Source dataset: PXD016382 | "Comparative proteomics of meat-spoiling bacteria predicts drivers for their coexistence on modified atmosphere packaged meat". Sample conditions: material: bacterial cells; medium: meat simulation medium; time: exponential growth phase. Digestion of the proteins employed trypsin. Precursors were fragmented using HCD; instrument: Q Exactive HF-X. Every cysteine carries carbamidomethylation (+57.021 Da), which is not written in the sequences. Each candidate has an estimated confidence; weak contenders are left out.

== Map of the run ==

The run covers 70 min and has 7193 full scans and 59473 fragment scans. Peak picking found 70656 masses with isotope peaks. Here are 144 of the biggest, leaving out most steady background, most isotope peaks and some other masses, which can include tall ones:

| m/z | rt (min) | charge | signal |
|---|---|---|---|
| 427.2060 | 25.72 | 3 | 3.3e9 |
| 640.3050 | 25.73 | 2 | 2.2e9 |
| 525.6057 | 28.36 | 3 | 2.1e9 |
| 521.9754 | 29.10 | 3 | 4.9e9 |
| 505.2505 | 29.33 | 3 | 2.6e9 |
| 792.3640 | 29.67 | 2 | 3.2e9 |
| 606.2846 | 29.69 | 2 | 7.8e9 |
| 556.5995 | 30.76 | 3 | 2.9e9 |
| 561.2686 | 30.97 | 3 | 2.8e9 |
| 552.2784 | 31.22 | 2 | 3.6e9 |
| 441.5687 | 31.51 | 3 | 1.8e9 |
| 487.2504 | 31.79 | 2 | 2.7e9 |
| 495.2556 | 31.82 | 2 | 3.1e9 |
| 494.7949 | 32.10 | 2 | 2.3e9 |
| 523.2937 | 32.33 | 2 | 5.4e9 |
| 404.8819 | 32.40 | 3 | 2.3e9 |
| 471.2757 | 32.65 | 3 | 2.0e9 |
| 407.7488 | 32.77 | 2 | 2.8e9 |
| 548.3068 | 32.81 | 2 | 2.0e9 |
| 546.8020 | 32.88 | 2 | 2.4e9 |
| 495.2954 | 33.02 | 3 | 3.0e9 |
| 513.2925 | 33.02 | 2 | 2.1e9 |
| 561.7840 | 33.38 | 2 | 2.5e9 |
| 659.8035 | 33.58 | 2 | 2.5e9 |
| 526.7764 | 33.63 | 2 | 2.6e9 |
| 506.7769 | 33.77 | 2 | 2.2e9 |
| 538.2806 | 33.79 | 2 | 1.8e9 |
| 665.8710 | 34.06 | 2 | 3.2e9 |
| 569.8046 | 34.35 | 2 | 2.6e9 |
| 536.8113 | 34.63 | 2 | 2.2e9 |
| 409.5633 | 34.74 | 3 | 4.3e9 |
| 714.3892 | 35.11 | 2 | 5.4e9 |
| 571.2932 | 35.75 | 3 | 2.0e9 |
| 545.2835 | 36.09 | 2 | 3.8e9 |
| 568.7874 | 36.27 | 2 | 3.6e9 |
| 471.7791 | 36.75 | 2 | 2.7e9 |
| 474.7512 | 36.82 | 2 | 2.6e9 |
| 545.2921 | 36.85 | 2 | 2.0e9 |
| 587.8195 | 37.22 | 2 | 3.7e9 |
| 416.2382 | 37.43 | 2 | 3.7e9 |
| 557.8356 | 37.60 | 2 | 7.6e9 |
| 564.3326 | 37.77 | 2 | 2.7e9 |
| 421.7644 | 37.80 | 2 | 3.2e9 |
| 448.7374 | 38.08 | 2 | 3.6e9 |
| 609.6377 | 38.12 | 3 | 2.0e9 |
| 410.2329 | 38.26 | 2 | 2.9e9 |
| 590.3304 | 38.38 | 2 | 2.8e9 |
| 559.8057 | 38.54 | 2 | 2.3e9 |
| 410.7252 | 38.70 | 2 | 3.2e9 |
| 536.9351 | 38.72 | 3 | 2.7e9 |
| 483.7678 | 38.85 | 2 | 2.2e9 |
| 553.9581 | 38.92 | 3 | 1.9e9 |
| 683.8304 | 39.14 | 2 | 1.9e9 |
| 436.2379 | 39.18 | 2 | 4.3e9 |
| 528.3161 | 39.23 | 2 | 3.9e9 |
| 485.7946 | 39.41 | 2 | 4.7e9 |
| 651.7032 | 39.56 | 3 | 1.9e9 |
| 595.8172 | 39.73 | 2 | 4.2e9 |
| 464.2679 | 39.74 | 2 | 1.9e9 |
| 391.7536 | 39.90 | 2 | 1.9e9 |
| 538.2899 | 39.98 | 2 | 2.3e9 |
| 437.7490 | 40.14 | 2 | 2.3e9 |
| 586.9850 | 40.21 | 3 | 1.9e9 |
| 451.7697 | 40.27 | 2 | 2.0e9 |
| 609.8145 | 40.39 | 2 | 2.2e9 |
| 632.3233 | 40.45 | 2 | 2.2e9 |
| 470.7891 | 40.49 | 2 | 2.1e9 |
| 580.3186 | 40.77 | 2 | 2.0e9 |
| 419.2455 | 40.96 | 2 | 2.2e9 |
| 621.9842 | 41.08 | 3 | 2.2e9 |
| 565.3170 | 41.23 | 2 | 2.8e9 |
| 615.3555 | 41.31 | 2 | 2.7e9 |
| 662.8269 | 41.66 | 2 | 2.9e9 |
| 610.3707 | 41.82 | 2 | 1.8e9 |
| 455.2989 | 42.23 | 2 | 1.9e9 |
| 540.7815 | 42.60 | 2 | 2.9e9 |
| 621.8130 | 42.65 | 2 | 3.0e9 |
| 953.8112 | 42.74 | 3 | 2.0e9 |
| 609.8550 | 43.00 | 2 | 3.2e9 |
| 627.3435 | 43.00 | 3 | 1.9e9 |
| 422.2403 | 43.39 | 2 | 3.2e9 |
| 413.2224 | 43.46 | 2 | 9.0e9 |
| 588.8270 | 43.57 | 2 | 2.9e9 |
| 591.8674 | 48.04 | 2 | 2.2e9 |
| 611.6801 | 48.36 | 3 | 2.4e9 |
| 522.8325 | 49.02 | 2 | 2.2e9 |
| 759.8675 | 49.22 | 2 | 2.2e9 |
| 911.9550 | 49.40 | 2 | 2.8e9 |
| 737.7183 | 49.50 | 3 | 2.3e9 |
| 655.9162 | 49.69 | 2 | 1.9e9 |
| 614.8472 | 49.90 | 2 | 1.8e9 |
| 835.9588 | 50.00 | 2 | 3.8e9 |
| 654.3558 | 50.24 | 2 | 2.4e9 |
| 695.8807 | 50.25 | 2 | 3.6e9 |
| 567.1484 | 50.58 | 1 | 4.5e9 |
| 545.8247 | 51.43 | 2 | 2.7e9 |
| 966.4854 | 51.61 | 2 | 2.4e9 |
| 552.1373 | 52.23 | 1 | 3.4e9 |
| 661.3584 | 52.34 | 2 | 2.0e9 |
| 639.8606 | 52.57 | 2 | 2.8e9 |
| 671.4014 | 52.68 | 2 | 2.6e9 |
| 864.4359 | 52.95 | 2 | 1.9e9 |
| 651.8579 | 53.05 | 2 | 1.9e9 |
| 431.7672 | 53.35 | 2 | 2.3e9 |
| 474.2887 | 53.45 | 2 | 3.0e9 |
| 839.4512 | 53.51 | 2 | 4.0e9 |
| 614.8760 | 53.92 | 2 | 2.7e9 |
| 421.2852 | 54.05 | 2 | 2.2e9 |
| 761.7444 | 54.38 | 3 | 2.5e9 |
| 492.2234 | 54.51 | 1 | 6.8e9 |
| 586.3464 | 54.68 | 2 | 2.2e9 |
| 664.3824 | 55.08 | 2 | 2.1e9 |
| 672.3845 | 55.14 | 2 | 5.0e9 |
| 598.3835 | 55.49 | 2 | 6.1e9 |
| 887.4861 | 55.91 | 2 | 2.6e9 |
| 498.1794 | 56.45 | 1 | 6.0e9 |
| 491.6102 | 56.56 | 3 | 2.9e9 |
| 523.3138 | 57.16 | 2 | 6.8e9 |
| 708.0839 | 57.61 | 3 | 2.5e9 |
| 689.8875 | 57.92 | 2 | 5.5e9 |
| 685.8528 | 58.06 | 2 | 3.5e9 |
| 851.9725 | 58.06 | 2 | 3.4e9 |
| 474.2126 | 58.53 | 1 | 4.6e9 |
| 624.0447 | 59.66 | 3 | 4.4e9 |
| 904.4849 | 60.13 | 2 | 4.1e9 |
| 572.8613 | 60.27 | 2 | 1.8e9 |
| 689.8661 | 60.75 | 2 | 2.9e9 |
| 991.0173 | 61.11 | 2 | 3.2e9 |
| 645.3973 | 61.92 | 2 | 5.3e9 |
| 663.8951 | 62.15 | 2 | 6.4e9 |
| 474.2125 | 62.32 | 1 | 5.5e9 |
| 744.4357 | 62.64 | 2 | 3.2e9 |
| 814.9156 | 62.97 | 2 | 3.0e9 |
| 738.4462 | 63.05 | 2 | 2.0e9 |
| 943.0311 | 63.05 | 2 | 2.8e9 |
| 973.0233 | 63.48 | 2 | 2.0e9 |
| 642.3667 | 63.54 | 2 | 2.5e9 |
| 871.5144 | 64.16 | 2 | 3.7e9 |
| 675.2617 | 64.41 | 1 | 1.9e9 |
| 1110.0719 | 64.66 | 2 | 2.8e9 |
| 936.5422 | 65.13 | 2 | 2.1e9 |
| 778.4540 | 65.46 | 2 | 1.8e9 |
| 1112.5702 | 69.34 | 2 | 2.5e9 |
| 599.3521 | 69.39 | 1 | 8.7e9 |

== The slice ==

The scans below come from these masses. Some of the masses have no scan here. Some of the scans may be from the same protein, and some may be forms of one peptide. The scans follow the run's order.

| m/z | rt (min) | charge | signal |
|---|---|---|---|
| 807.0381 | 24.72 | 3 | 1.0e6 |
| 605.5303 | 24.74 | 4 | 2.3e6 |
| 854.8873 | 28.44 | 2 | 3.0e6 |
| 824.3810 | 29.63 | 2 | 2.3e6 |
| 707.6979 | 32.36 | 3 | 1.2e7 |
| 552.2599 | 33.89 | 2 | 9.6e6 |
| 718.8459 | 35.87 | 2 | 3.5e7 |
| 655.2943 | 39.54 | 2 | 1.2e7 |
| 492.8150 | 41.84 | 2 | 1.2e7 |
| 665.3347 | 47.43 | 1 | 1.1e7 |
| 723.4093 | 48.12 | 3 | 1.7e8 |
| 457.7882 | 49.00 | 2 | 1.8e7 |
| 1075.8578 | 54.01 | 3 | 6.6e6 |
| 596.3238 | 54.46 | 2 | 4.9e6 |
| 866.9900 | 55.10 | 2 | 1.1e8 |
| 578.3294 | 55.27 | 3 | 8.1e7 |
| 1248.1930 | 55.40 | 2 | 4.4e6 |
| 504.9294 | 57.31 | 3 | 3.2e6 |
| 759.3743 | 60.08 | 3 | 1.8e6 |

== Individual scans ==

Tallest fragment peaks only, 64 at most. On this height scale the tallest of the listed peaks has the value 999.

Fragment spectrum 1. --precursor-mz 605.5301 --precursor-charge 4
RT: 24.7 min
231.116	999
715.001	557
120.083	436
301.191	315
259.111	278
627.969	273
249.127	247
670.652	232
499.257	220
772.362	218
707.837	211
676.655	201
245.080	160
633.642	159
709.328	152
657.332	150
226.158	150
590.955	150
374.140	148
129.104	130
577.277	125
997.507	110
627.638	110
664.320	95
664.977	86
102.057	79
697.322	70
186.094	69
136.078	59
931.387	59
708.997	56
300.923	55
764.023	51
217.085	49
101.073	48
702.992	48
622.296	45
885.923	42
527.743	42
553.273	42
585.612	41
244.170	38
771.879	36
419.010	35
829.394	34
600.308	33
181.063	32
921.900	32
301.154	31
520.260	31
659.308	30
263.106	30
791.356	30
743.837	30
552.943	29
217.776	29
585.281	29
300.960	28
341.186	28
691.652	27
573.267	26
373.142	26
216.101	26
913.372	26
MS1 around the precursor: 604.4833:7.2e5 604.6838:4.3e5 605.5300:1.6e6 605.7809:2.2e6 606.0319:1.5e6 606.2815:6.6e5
Annotated peaks:
244.170 y2 +PK
301.191 y3 +G
600.308 y6 +PSD
657.332 y7 +G
772.362 y8 +N(+0.98)
997.507 y10 +PK
499.257 y10^2+
664.320 y13^2+ +DSQ
707.837 y14^2+ +S
771.879 y15^2+ +K
552.943 y16^3+ +N
885.923 y17^2+ +N
590.955 y17^3+
633.642 y18^3+ +Q
676.655 y19^3+ +E
715.001 y20^3+ +D
764.023 y21^3+ +F
573.267 y21^4+
129.104 y1-H2O
226.158 y2-H2O
259.111 b2-H2O
374.140 b3-H2O
102.057 a1
249.127 a2
216.101 int SQ
217.085 int DE-CO
245.080 int DE
263.106 int FD
301.154 int KN(+0.98)G
341.186 int PKN(+0.98)
373.142 int DEQ
101.073 immonium Q
120.083 immonium F
553.273 y16^3+ M+1
Interpretation: EFDEQNNKSDSQPKN(+0.98)GPSDGPK
How sure: firm, 99%
Alternative assignments: none found

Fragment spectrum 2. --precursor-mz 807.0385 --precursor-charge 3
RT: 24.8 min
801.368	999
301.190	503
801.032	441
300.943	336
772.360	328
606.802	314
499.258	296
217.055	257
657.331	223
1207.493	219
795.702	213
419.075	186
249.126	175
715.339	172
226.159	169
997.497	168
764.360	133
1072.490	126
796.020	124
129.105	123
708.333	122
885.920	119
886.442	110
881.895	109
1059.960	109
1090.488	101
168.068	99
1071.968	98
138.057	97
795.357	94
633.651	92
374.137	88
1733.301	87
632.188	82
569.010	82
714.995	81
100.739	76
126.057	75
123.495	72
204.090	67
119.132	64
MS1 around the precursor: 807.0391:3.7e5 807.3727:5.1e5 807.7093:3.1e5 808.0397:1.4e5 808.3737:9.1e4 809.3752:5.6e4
The same neutral mass as scan 1, in a different charge state and at about the same time. The peaks in common include scan 1's y3, y7, y8, y10, y10^2+, y17^2+ and y20^3+.
Annotated peaks:
301.190 y3 +GPK
657.331 y7
772.360 y8 +N(+0.98)
997.497 y10 +PK
499.258 y10^2+
606.802 y12^2+ +SQ
885.920 y17^2+
1071.968 y20^2+ +DEQ
714.995 y20^3+
1207.493 b10
881.895 b15^2+
1059.960 b19^2+
129.105 y1-H2O
226.159 y2-H2O
374.137 b3-H2O
249.126 a2
801.032 p-H2O^3+
801.368 p-NH3^3+
Interpretation: EFDEQNNKSDSQPKN(+0.98)GPSDGPK
How sure: good, 90%
Alternative assignments: none found

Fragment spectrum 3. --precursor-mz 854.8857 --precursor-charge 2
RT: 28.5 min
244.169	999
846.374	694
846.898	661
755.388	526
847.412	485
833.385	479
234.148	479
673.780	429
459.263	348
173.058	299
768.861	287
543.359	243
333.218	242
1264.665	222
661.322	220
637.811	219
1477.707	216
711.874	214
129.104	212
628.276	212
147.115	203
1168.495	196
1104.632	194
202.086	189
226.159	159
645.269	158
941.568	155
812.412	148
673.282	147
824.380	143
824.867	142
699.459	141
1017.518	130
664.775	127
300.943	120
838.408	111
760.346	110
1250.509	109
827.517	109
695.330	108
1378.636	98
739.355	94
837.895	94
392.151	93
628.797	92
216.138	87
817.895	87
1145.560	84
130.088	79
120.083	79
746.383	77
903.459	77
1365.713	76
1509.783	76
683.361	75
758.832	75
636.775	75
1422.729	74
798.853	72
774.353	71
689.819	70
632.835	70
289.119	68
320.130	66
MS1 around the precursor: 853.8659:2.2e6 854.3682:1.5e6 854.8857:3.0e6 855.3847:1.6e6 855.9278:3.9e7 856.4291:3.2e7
Annotated peaks:
147.115 y1 +K
244.169 y2 +P
459.263 y4 +SQ
661.322 y6 +SD
903.459 y8 +NK
1017.518 y9 +N
1145.560 y10 +Q
637.811 y11^2+ +E
695.330 y12^2+ +D
768.861 y13^2+ +F
173.058 b1 +(+43.01)-E
320.130 b2 +F
1250.509 b10
129.104 y1-H2O
130.088 y1-NH3
226.159 y2-H2O
760.346 y13-NH3^2+
846.374 p-NH3^2+
392.151 int FDE
120.083 immonium F
Interpretation: (+43.01)-EFDEQNNKSDSQPK
How sure: good, 90%
Alternative assignments: none found

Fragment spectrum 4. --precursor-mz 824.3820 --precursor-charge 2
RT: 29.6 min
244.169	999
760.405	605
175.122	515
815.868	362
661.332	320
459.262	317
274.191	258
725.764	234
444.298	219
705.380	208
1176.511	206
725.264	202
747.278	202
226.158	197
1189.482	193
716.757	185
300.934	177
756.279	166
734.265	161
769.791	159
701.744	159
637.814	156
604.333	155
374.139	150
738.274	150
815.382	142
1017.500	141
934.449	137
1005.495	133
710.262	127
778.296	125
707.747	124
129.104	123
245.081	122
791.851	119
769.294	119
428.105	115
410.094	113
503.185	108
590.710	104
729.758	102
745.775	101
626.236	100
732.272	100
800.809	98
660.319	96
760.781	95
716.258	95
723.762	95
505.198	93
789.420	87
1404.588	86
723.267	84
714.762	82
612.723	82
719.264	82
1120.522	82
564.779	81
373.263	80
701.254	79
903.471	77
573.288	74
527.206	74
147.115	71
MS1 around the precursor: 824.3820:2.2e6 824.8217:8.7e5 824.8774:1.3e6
Compared with scan 3, this peptide measures about 61.01 Da lighter. Recurring here: scan 3's y1, y2, y4, y8, y9 and y11^2+. Moved by the same mass: that scan's b10 to 1189.482.
Annotated peaks:
147.115 y1 +K
244.169 y2 +P
459.262 y4 +SQ
789.420 y7 +KSD
903.471 y8 +N
1017.500 y9 +N
573.288 y10^2+ +Q
637.814 y11^2+ +E
374.139 b3 +(-18.01)-EFD
503.185 b4 +E
1189.482 b10
1404.588 b12 +SQ
129.104 y1-H2O
226.158 y2-H2O
564.779 y10-NH3^2+
815.868 p-NH3^2+
Interpretation: (-18.01)-EFDEQNNKSDSQPK
How sure: fair, 70%
Alternative assignments: none found

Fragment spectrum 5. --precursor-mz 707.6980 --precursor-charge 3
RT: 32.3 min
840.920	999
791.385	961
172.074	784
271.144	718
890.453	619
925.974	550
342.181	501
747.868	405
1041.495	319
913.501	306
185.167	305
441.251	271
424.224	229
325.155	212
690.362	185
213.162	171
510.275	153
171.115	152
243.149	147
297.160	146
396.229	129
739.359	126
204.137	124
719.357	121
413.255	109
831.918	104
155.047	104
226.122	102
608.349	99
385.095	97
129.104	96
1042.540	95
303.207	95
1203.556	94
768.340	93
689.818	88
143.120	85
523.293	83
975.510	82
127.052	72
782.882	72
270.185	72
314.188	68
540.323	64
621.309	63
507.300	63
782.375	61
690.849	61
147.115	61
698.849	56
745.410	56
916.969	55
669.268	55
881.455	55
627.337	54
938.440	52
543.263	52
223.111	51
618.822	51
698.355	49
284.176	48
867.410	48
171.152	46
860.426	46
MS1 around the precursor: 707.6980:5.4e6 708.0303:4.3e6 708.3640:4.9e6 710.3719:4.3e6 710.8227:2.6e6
Annotated peaks:
147.115 y1 +K
204.137 y2 +G
303.207 y3 +V
507.300 y5 +GF
608.349 y6 +T
745.410 y7 +H
913.501 y9 +PA
1042.540 y10 +E
618.822 y12^2+ +GH
690.849 y14^2+ +GS
719.357 y15^2+ +G
747.868 y16^2+ +G
791.385 y17^2+ +S
840.920 y18^2+ +V
890.453 y19^2+ +V
925.974 y20^2+ +A
975.510 y21^2+ +V
172.074 b2 +GN
271.144 b3 +V
342.181 b4 +A
441.251 b5 +V
540.323 b6 +V
129.104 y1-H2O
739.359 y16-NH3^2+
782.375 y17-H2O^2+
831.918 y18-H2O^2+
881.455 y19-H2O^2+
916.969 y20-H2O^2+
155.047 b2-NH3
325.155 b4-NH3
424.224 b5-NH3
523.293 b6-NH3
243.149 a3
314.188 a4
413.255 a5
143.120 int VA-CO
171.115 int VA
270.185 int VAV
782.882 y17-H2O^2+ M+1
Interpretation: GNVAVVSGGGSGHEPAHTGFVGK
How sure: firm, 99%
Alternative assignments: none found

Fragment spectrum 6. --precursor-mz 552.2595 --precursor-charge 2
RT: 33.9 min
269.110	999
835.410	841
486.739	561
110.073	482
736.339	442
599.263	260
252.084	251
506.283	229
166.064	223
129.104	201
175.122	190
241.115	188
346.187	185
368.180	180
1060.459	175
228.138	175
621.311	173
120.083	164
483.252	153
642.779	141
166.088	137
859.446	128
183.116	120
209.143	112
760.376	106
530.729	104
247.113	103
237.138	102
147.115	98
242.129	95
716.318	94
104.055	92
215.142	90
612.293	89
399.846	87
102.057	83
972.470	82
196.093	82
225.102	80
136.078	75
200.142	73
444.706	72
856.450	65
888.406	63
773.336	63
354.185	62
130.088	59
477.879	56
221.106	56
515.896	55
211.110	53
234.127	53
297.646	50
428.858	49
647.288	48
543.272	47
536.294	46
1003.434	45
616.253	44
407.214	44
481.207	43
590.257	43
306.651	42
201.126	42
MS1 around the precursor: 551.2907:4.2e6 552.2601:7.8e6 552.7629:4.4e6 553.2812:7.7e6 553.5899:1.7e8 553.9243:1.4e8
Annotated peaks:
175.122 y1 +R
407.214 y3 +MT
506.283 y4 +V
621.311 y5 +D
736.339 y6 +D
835.410 y7 +V
972.470 y8 +H
486.739 y8^2+
269.110 b2 +MH
368.180 b3 +V
241.115 a2
209.143 int HV-CO
237.138 int HV
104.055 immonium M
110.073 immonium H
Interpretation: MHVDDVMTR
How sure: firm, 99%
Alternative assignments: none found

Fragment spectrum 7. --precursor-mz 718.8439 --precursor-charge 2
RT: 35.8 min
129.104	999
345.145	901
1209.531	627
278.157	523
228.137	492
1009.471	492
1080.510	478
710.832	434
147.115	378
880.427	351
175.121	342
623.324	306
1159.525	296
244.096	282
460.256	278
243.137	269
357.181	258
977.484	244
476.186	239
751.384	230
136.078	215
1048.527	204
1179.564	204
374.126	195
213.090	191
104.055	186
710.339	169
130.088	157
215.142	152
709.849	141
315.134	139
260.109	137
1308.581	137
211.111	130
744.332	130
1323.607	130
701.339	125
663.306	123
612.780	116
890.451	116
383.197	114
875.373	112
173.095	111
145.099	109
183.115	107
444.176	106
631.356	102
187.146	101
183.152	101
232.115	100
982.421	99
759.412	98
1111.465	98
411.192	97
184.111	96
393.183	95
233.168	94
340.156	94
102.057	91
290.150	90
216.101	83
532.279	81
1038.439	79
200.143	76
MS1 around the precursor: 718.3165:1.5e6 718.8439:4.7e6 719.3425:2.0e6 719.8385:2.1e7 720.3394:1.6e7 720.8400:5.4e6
Annotated peaks:
147.115 y1 +K
278.157 y2 +M
393.183 y3 +D
744.332 y6 +TSY
875.373 y7 +M
1038.439 y8 +Y
1308.581 y11 +VGN
1159.525 b10
129.104 y1-H2O
130.088 y1-NH3
104.055 immonium M
136.078 immonium Y
Interpretation: KVGNYMTSYDMK
How sure: good, 95%
Alternative assignments: none found
Probably mixed in: INEAEEQYGLDR/2 at m/z 718.84, with y1 175.121, b2 228.137, y2 290.150, b3 357.181, y4 460.256, y5 623.324, y6 751.384, y7 880.427, y8 1009.471, y9 1080.510

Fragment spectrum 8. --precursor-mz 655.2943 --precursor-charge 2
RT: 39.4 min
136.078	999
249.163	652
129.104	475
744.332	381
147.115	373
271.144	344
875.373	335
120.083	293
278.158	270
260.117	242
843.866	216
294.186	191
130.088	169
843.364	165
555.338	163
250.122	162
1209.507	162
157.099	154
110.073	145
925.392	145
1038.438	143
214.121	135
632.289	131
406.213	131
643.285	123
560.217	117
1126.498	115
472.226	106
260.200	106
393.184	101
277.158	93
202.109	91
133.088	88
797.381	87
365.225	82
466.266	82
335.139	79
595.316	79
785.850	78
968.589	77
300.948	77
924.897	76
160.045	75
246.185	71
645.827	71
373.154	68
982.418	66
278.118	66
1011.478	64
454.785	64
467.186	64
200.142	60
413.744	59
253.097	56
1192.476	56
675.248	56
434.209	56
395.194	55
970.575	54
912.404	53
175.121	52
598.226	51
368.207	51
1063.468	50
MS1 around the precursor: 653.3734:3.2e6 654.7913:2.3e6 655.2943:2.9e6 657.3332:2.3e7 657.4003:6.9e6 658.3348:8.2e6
Annotated peaks:
147.115 y1 +K
278.158 y2 +M
393.184 y3 +D
643.285 y5 +SY
744.332 y6 +T
875.373 y7 +M
1038.438 y8 +Y
1209.507 y10 +GN
157.099 b2 +VG
271.144 b3 +N
434.209 b4 +Y
130.088 y1-NH3
1192.476 y10-NH3
129.104 a2
406.213 a4
250.122 int NY-CO
278.118 int NY
335.139 int GNY
467.186 int TSYD
136.078 immonium Y
Interpretation: VGNYMTSYDMK as its M+1 isotope
How sure: firm, 99%
Alternative assignments: none found

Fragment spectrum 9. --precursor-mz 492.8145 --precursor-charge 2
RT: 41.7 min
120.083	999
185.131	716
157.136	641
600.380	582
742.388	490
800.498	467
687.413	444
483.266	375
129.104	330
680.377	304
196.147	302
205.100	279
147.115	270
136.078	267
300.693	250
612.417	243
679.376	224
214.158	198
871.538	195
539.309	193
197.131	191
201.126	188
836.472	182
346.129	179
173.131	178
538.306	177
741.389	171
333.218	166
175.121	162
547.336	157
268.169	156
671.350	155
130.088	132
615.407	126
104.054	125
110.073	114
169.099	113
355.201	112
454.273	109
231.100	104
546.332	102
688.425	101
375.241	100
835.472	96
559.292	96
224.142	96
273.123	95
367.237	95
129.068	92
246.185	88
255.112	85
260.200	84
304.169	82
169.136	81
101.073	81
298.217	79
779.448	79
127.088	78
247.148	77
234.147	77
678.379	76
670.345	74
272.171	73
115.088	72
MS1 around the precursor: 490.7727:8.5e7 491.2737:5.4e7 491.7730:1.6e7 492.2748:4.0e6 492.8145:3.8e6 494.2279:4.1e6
Annotated peaks:
147.115 y1 +K
234.147 y2 +S
333.218 y3 +V
600.380 y6 +PAV
300.693 y6^2+
687.413 y7 +S
800.498 y8 +L
871.538 y9 +A
185.131 b2 +LA
298.217 b3 +L
129.104 y1-H2O
130.088 y1-NH3
367.237 b4-H2O
157.136 a2
268.169 int PAV
355.201 int SPAV
454.273 int PAVVS
Interpretation: LALSPAVVSK
How sure: firm, 99%
Alternative assignments: none found

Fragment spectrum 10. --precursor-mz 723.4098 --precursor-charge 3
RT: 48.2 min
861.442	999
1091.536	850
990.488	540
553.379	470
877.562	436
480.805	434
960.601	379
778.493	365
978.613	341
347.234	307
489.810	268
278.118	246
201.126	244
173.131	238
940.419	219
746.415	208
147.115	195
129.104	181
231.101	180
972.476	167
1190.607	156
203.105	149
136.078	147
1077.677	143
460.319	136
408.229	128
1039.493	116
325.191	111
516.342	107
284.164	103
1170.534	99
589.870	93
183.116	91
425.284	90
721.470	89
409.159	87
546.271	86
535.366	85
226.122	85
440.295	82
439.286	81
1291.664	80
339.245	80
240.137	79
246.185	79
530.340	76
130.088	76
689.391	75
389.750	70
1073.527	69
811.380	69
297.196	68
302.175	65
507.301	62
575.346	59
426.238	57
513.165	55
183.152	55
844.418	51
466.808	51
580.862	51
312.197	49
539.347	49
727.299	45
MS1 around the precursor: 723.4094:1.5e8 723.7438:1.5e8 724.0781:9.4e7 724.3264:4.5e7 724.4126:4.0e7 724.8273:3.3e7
Annotated peaks: no assignments
Interpretation: unassigned

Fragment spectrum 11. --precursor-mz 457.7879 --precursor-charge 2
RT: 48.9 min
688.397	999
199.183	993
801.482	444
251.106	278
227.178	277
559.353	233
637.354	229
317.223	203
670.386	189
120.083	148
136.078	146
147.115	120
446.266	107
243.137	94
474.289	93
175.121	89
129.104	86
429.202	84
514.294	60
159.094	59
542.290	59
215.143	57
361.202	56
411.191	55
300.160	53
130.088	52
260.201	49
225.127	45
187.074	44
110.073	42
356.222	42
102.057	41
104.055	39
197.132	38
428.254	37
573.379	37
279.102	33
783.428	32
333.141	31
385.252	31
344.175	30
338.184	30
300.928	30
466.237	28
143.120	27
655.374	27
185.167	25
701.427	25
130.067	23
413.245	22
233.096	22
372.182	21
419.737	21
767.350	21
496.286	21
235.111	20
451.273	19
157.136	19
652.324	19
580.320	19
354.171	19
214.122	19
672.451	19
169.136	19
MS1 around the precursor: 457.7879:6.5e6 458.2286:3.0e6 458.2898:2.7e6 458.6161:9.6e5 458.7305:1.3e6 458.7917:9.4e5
Annotated peaks:
147.115 y1 +K
260.201 y2 +I
317.223 y3 +G
446.266 y4 +E
559.353 y5 +L
688.397 y6 +E
801.482 y7 +L
227.178 b2 +LL
356.222 b3 +E
655.374 b6 +LEG
129.104 y1-H2O
130.088 y1-NH3
428.254 y4-H2O
670.386 y6-H2O
199.183 a2
187.074 int EG
215.143 int LE-CO
225.127 int LE-H2O
243.137 int LE
300.160 int LEG
354.171 int ELE-H2O
372.182 int ELE
413.245 int LEGI
429.202 int ELEG
102.057 immonium E
Interpretation: LLELEGIK
How sure: firm, 99%
Alternative assignments: none found

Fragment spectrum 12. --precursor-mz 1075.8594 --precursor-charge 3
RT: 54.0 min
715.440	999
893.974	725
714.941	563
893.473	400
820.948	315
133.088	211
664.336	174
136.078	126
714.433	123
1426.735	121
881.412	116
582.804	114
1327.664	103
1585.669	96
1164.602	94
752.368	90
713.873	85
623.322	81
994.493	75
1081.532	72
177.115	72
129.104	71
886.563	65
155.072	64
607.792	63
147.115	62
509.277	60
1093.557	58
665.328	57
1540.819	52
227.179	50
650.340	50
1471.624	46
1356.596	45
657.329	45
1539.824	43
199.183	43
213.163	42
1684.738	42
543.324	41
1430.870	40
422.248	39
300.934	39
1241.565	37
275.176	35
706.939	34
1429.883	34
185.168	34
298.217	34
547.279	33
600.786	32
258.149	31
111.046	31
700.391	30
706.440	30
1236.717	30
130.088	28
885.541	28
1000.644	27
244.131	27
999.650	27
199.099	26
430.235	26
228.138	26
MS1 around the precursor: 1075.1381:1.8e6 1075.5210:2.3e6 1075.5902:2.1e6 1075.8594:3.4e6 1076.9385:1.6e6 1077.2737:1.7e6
Annotated peaks:
147.115 y1 +K
275.176 y2 +Q
422.248 y3 +F
509.277 y4 +S
623.322 y5 +N
752.368 y6 +E
881.412 y7 +E
1081.532 y9 +SL
1241.565 y10 +C
1356.596 y11 +D
1471.624 y12 +D
1585.669 y13 +N
1684.738 y14 +V
227.179 b2 +LL
298.217 b3 +A
994.493 b9
1093.557 b10 +V
1164.602 b11 +A
582.804 b11^2+
1327.664 b12 +Y
664.336 b12^2+
1426.735 b13 +V
713.873 b13^2+
1539.824 b14 +I
129.104 y1-H2O
130.088 y1-NH3
258.149 y2-NH3
199.183 a2
136.078 immonium Y
1540.819 b14 M+1
Interpretation: LLAMDQGHQVAYVIVNDDCSLEENSFQK as its M+2 isotope
How sure: firm, 99%
Alternative assignments: none found

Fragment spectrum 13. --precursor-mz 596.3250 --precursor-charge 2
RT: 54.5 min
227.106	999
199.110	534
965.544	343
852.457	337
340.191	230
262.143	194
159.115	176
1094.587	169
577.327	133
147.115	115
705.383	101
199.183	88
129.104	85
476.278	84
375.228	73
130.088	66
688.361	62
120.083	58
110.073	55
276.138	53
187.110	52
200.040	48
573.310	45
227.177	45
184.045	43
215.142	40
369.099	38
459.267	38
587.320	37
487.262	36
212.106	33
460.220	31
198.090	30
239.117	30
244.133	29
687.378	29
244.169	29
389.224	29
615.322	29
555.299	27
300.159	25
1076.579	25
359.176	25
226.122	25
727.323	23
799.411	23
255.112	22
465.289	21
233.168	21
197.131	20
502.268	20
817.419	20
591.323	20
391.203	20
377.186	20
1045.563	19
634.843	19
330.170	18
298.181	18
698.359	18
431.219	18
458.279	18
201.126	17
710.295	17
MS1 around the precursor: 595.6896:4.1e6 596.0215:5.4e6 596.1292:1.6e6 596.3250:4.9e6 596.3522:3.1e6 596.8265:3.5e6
Annotated peaks:
147.115 y1 +K
262.143 y2 +D
375.228 y3 +I
476.278 y4 +T
577.327 y5 +T
705.383 y6 +Q
852.457 y7 +F
965.544 y8 +I
1094.587 y9 +E
227.106 b2 +PE
340.191 b3 +I
487.262 b4 +F
615.322 b5 +Q
817.419 b7 +TT
129.104 y1-H2O
130.088 y1-NH3
244.133 y2-H2O
687.378 y6-H2O
688.361 y6-NH3
1076.579 y9-H2O
698.359 b6-H2O
799.411 b7-H2O
199.110 a2
459.267 a4
587.320 p-H2O^2+
197.131 int TI-H2O
215.142 int TI
276.138 int FQ
330.170 int TID
359.176 int FQT-H2O
377.186 int FQT
389.224 int IFQ
431.219 int TTID
120.083 immonium F
Interpretation: PEIFQTTIDK
How sure: firm, 99%
Alternative assignments: none found

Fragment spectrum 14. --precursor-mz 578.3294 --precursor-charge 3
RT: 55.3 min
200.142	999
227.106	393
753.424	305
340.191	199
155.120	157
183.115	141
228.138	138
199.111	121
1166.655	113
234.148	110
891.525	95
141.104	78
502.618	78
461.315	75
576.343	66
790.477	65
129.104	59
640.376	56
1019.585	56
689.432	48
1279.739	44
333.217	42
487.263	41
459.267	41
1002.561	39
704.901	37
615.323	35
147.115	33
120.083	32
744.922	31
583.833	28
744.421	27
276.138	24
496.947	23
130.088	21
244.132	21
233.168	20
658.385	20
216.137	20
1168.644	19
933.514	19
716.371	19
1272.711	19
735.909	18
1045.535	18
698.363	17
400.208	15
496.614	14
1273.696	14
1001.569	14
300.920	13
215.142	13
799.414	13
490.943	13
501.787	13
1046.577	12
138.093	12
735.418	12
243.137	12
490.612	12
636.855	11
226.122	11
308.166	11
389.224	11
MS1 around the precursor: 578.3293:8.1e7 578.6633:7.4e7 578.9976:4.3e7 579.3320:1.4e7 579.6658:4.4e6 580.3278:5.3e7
Annotated peaks:
147.115 y1 +K
234.148 y2 +S
333.217 y3 +V
461.315 y4 +K
576.343 y5 +D
689.432 y6 +I
790.477 y7 +T
891.525 y8 +T
1019.585 y9 +Q
1166.655 y10 +F
583.833 y10^2+
1279.739 y11 +I
640.376 y11^2+
704.901 y12^2+ +E
753.424 y13^2+ +P
502.618 y13^3+
228.138 b2 +NI
129.104 y1-H2O
130.088 y1-NH3
216.137 y2-H2O
1001.569 y9-H2O
1002.561 y9-NH3
501.787 y9-NH3^2+
744.421 y13-H2O^2+
308.166 b3-NH3
200.142 a2
199.111 int PE-CO
215.142 int TI
227.106 int PE
243.137 int EI
244.132 int DK
276.138 int FQ
340.191 int IPE
389.224 int IFQ
487.263 int PEIF
615.323 int PEIFQ
716.371 int PEIFQT
120.083 immonium F
744.922 y13-H2O^2+ M+1
Interpretation: NIPEIFQTTIDKVSK
How sure: firm, 99%
Alternative assignments: none found

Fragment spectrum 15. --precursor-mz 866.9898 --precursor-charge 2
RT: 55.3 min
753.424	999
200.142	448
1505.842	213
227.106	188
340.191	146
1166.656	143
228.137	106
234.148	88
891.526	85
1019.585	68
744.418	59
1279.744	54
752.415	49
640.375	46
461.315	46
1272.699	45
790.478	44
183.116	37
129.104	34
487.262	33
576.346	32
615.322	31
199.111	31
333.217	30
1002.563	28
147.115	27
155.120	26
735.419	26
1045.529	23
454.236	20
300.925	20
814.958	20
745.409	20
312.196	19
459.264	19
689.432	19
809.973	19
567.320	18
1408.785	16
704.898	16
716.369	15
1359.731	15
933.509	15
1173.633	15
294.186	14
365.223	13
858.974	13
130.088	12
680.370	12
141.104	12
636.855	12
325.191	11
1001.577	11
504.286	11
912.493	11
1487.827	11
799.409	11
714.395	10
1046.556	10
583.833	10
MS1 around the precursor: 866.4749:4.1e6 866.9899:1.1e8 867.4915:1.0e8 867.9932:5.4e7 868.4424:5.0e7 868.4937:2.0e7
Same neutral mass as scan 14, at another charge and at about the same time. Recurring here: scan 14's y8, y9, y10, y10^2+, y11, y11^2+, y12^2+ and y13^2+.
Annotated peaks:
147.115 y1 +K
234.148 y2 +S
333.217 y3 +V
461.315 y4 +K
576.346 y5 +D
689.432 y6 +I
790.478 y7 +T
891.526 y8 +T
1019.585 y9 +Q
1166.656 y10 +F
583.833 y10^2+
1279.744 y11 +I
640.375 y11^2+
1408.785 y12 +E
704.898 y12^2+
1505.842 y13 +P
753.424 y13^2+
809.973 y14^2+ +I
228.137 b2 +NI
325.191 b3 +P
454.236 b4 +E
567.320 b5 +I
714.395 b6 +F
129.104 y1-H2O
130.088 y1-NH3
1001.577 y9-H2O
1002.563 y9-NH3
1487.827 y13-H2O
744.418 y13-H2O^2+
200.142 a2
199.111 int PE-CO
227.106 int PE
340.191 int IPE
487.262 int PEIF
615.322 int PEIFQ
716.369 int PEIFQT
Interpretation: NIPEIFQTTIDKVSK
How sure: firm, 99%
Alternative assignments: none found

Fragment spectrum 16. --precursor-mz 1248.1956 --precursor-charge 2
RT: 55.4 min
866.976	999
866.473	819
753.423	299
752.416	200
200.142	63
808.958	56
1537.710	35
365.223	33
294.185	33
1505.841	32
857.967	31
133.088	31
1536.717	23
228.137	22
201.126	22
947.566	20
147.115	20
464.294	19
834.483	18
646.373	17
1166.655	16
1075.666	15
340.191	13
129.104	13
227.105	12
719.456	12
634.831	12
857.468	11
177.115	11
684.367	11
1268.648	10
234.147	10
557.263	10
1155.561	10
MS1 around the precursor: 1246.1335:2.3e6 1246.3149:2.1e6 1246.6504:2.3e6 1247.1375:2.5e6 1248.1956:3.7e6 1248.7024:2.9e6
Annotated peaks:
147.115 y1 +K
234.147 y2 +S
1166.655 y10
1505.841 y13 +PEI
753.423 y13^2+
129.104 y1-H2O
Interpretation: VIAEYGKN(+0.98)IPEIFQTTIDKVSK as its M+1 isotope
How sure: tentative, 45%
Alternative assignments: VIAEYGKNIPEIFQTTIDKVSK as its M+2 isotope [speculative, 15%]

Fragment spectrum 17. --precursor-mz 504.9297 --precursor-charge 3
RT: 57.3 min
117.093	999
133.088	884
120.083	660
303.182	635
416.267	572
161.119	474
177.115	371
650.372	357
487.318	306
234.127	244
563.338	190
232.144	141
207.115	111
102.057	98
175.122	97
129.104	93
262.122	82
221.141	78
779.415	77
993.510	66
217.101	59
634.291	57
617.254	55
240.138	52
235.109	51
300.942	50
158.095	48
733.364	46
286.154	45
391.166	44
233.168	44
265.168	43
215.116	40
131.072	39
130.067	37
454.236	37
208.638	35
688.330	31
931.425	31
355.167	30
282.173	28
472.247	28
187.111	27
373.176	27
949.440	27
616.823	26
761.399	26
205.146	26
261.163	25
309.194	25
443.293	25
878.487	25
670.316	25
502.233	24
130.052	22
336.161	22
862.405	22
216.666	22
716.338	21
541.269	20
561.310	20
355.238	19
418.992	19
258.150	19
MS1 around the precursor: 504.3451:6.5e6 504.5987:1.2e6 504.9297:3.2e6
Annotated peaks:
175.122 y1 +R
232.144 y2 +G
303.182 y3 +A
416.267 y4 +L
208.638 y4^2+
563.338 y5 +F
282.173 y5^2+
650.372 y6 +S
779.415 y7 +E
878.487 y8 +V
993.510 y9 +D
561.310 y10^2+ +K
262.122 b2 +NF
391.166 b3 +E
634.291 b5 +KD
733.364 b6 +V
862.405 b7 +E
949.440 b8 +S
158.095 y1-NH3
215.116 y2-NH3
286.154 y3-NH3
761.399 y7-H2O
616.823 y11-H2O^2+
502.233 b4-NH3
716.338 b6-NH3
931.425 b8-H2O
234.127 a2
207.115 int SF-CO
217.101 int SF-H2O
233.168 int FL-CO
235.109 int SF
240.138 int EK-H2O
258.150 int EK
261.163 int FL
355.167 int EKD-H2O
373.176 int EKD
472.247 int EKDV
102.057 immonium E
120.083 immonium F
Interpretation: NFEKDVESFLAGR as its M+1 isotope
How sure: firm, 99%
Alternative assignments: none found

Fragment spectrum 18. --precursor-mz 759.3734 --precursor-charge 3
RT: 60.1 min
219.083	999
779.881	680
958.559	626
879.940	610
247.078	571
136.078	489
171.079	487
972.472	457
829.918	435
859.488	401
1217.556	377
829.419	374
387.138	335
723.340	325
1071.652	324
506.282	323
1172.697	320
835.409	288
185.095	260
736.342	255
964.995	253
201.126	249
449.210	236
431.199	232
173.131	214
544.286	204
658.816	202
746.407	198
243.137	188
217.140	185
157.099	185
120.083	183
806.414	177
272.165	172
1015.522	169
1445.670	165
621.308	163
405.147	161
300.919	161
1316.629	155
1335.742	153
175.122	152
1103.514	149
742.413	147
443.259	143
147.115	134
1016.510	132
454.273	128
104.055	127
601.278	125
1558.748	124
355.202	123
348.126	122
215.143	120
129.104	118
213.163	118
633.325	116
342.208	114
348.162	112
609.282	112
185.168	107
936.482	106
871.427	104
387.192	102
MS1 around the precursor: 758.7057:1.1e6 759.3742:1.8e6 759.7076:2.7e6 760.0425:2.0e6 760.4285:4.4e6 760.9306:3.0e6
Compared with scan 6, the neutral mass is about 1172.59 Da heavier. The peaks in common include that scan's y1, y4, y5, y6, y7 and y8.
Annotated peaks:
175.122 y1 +R
506.282 y4 +VMT
621.308 y5 +D
736.342 y6 +D
835.409 y7 +V
972.472 y8 +H
1103.514 y9 +M
1217.556 y10 +N
609.282 y10^2+
1316.629 y11 +V
658.816 y11^2+
1445.670 y12 +E
723.340 y12^2+
1558.748 y13 +I
779.881 y13^2+
829.419 y14^2+ +V
879.940 y15^2+ +T
936.482 y16^2+ +L
964.995 y17^2+ +G
1015.522 y18^2+ +T
247.078 b2 +DM
348.126 b3 +T
405.147 b4 +G
871.427 y15-NH3^2+
387.138 b4-H2O
601.278 b6-H2O
219.083 a2
173.131 int TV-CO
185.168 int VI-CO
201.126 int TV
213.163 int VI
215.143 int LT
243.137 int IE
272.165 int TGL
342.208 int VIE
443.259 int TVIE
104.055 immonium M
829.918 y14^2+ M+1
Interpretation: DMTGLTVIEVNMHVDDVMTR
How sure: firm, 99%
Alternative assignments: none found

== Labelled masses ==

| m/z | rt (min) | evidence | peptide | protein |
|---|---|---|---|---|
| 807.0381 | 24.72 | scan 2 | EFDEQNNKSDSQPKN(+0.98)GPSDGPK | Stress response regulator gls24 homolog (A0A7Z8G6Y4) |
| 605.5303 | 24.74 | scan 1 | EFDEQNNKSDSQPKN(+0.98)GPSDGPK | Stress response regulator gls24 homolog (A0A7Z8G6Y4) |
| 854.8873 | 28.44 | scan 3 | (+43.01)-EFDEQNNKSDSQPK | Stress response regulator gls24 homolog (A0A7Z8G6Y4) |
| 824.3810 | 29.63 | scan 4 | (-18.01)-EFDEQNNKSDSQPK (uncertain) | Stress response regulator gls24 homolog (A0A7Z8G6Y4), if the peptide is right |
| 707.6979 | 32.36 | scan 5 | GNVAVVSGGGSGHEPAHTGFVGK | DhaKLM operon coactivator DhaQ (A0A7Z8CZH8) |
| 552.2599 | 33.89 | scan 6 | MHVDDVMTR | Stress response regulator gls24 homolog (A0A7Z8G6Y4) |
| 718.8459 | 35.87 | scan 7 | KVGNYMTSYDMK | DhaKLM operon coactivator DhaQ (A0A7Z8CZH8) |
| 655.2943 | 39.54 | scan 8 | VGNYMTSYDMK as its M+1 isotope | DhaKLM operon coactivator DhaQ (A0A7Z8CZH8) |
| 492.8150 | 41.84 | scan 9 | LALSPAVVSK | DhaKLM operon coactivator DhaQ (A0A7Z8CZH8) |
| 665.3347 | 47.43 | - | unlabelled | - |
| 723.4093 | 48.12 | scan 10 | unlabelled | - |
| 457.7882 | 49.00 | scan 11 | LLELEGIK | DhaKLM operon coactivator DhaQ (A0A7Z8CZH8) |
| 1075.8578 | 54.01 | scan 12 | LLAMDQGHQVAYVIVNDDCSLEENSFQK as its M+2 isotope | DhaKLM operon coactivator DhaQ (A0A7Z8CZH8) |
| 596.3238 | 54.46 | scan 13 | PEIFQTTIDK | Stress response regulator gls24 homolog (A0A7Z8G6Y4) |
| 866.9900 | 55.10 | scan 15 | NIPEIFQTTIDKVSK | Stress response regulator gls24 homolog (A0A7Z8G6Y4) |
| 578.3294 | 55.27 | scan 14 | NIPEIFQTTIDKVSK | Stress response regulator gls24 homolog (A0A7Z8G6Y4) |
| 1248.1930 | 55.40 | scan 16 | VIAEYGKN(+0.98)IPEIFQTTIDKVSK as its M+1 isotope (only a guess) | Stress response regulator gls24 homolog (A0A7Z8G6Y4), if the peptide is right |
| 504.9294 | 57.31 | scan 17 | NFEKDVESFLAGR as its M+1 isotope | DhaKLM operon coactivator DhaQ (A0A7Z8CZH8) |
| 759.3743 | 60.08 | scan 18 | DMTGLTVIEVNMHVDDVMTR | Stress response regulator gls24 homolog (A0A7Z8G6Y4) |

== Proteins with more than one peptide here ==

- Scans 1, 2, 3, 6, 13, 14, 15 and 18: 6 peptides of Stress response regulator gls24 homolog (CKN69_00100, A0A7Z8G6Y4). These scans cover residues 95-109, 113-132 and 134-155 of its 165 residues. Scans 4 and 16 may belong here too.
- Scans 5, 7, 8, 9, 11, 12 and 17: 7 peptides of DhaKLM operon coactivator DhaQ (CKN69_02435, A0A7Z8CZH8). These scans cover residues 44-66, 105-145, 189-198, 279-286 and 291-302 of its 329 residues.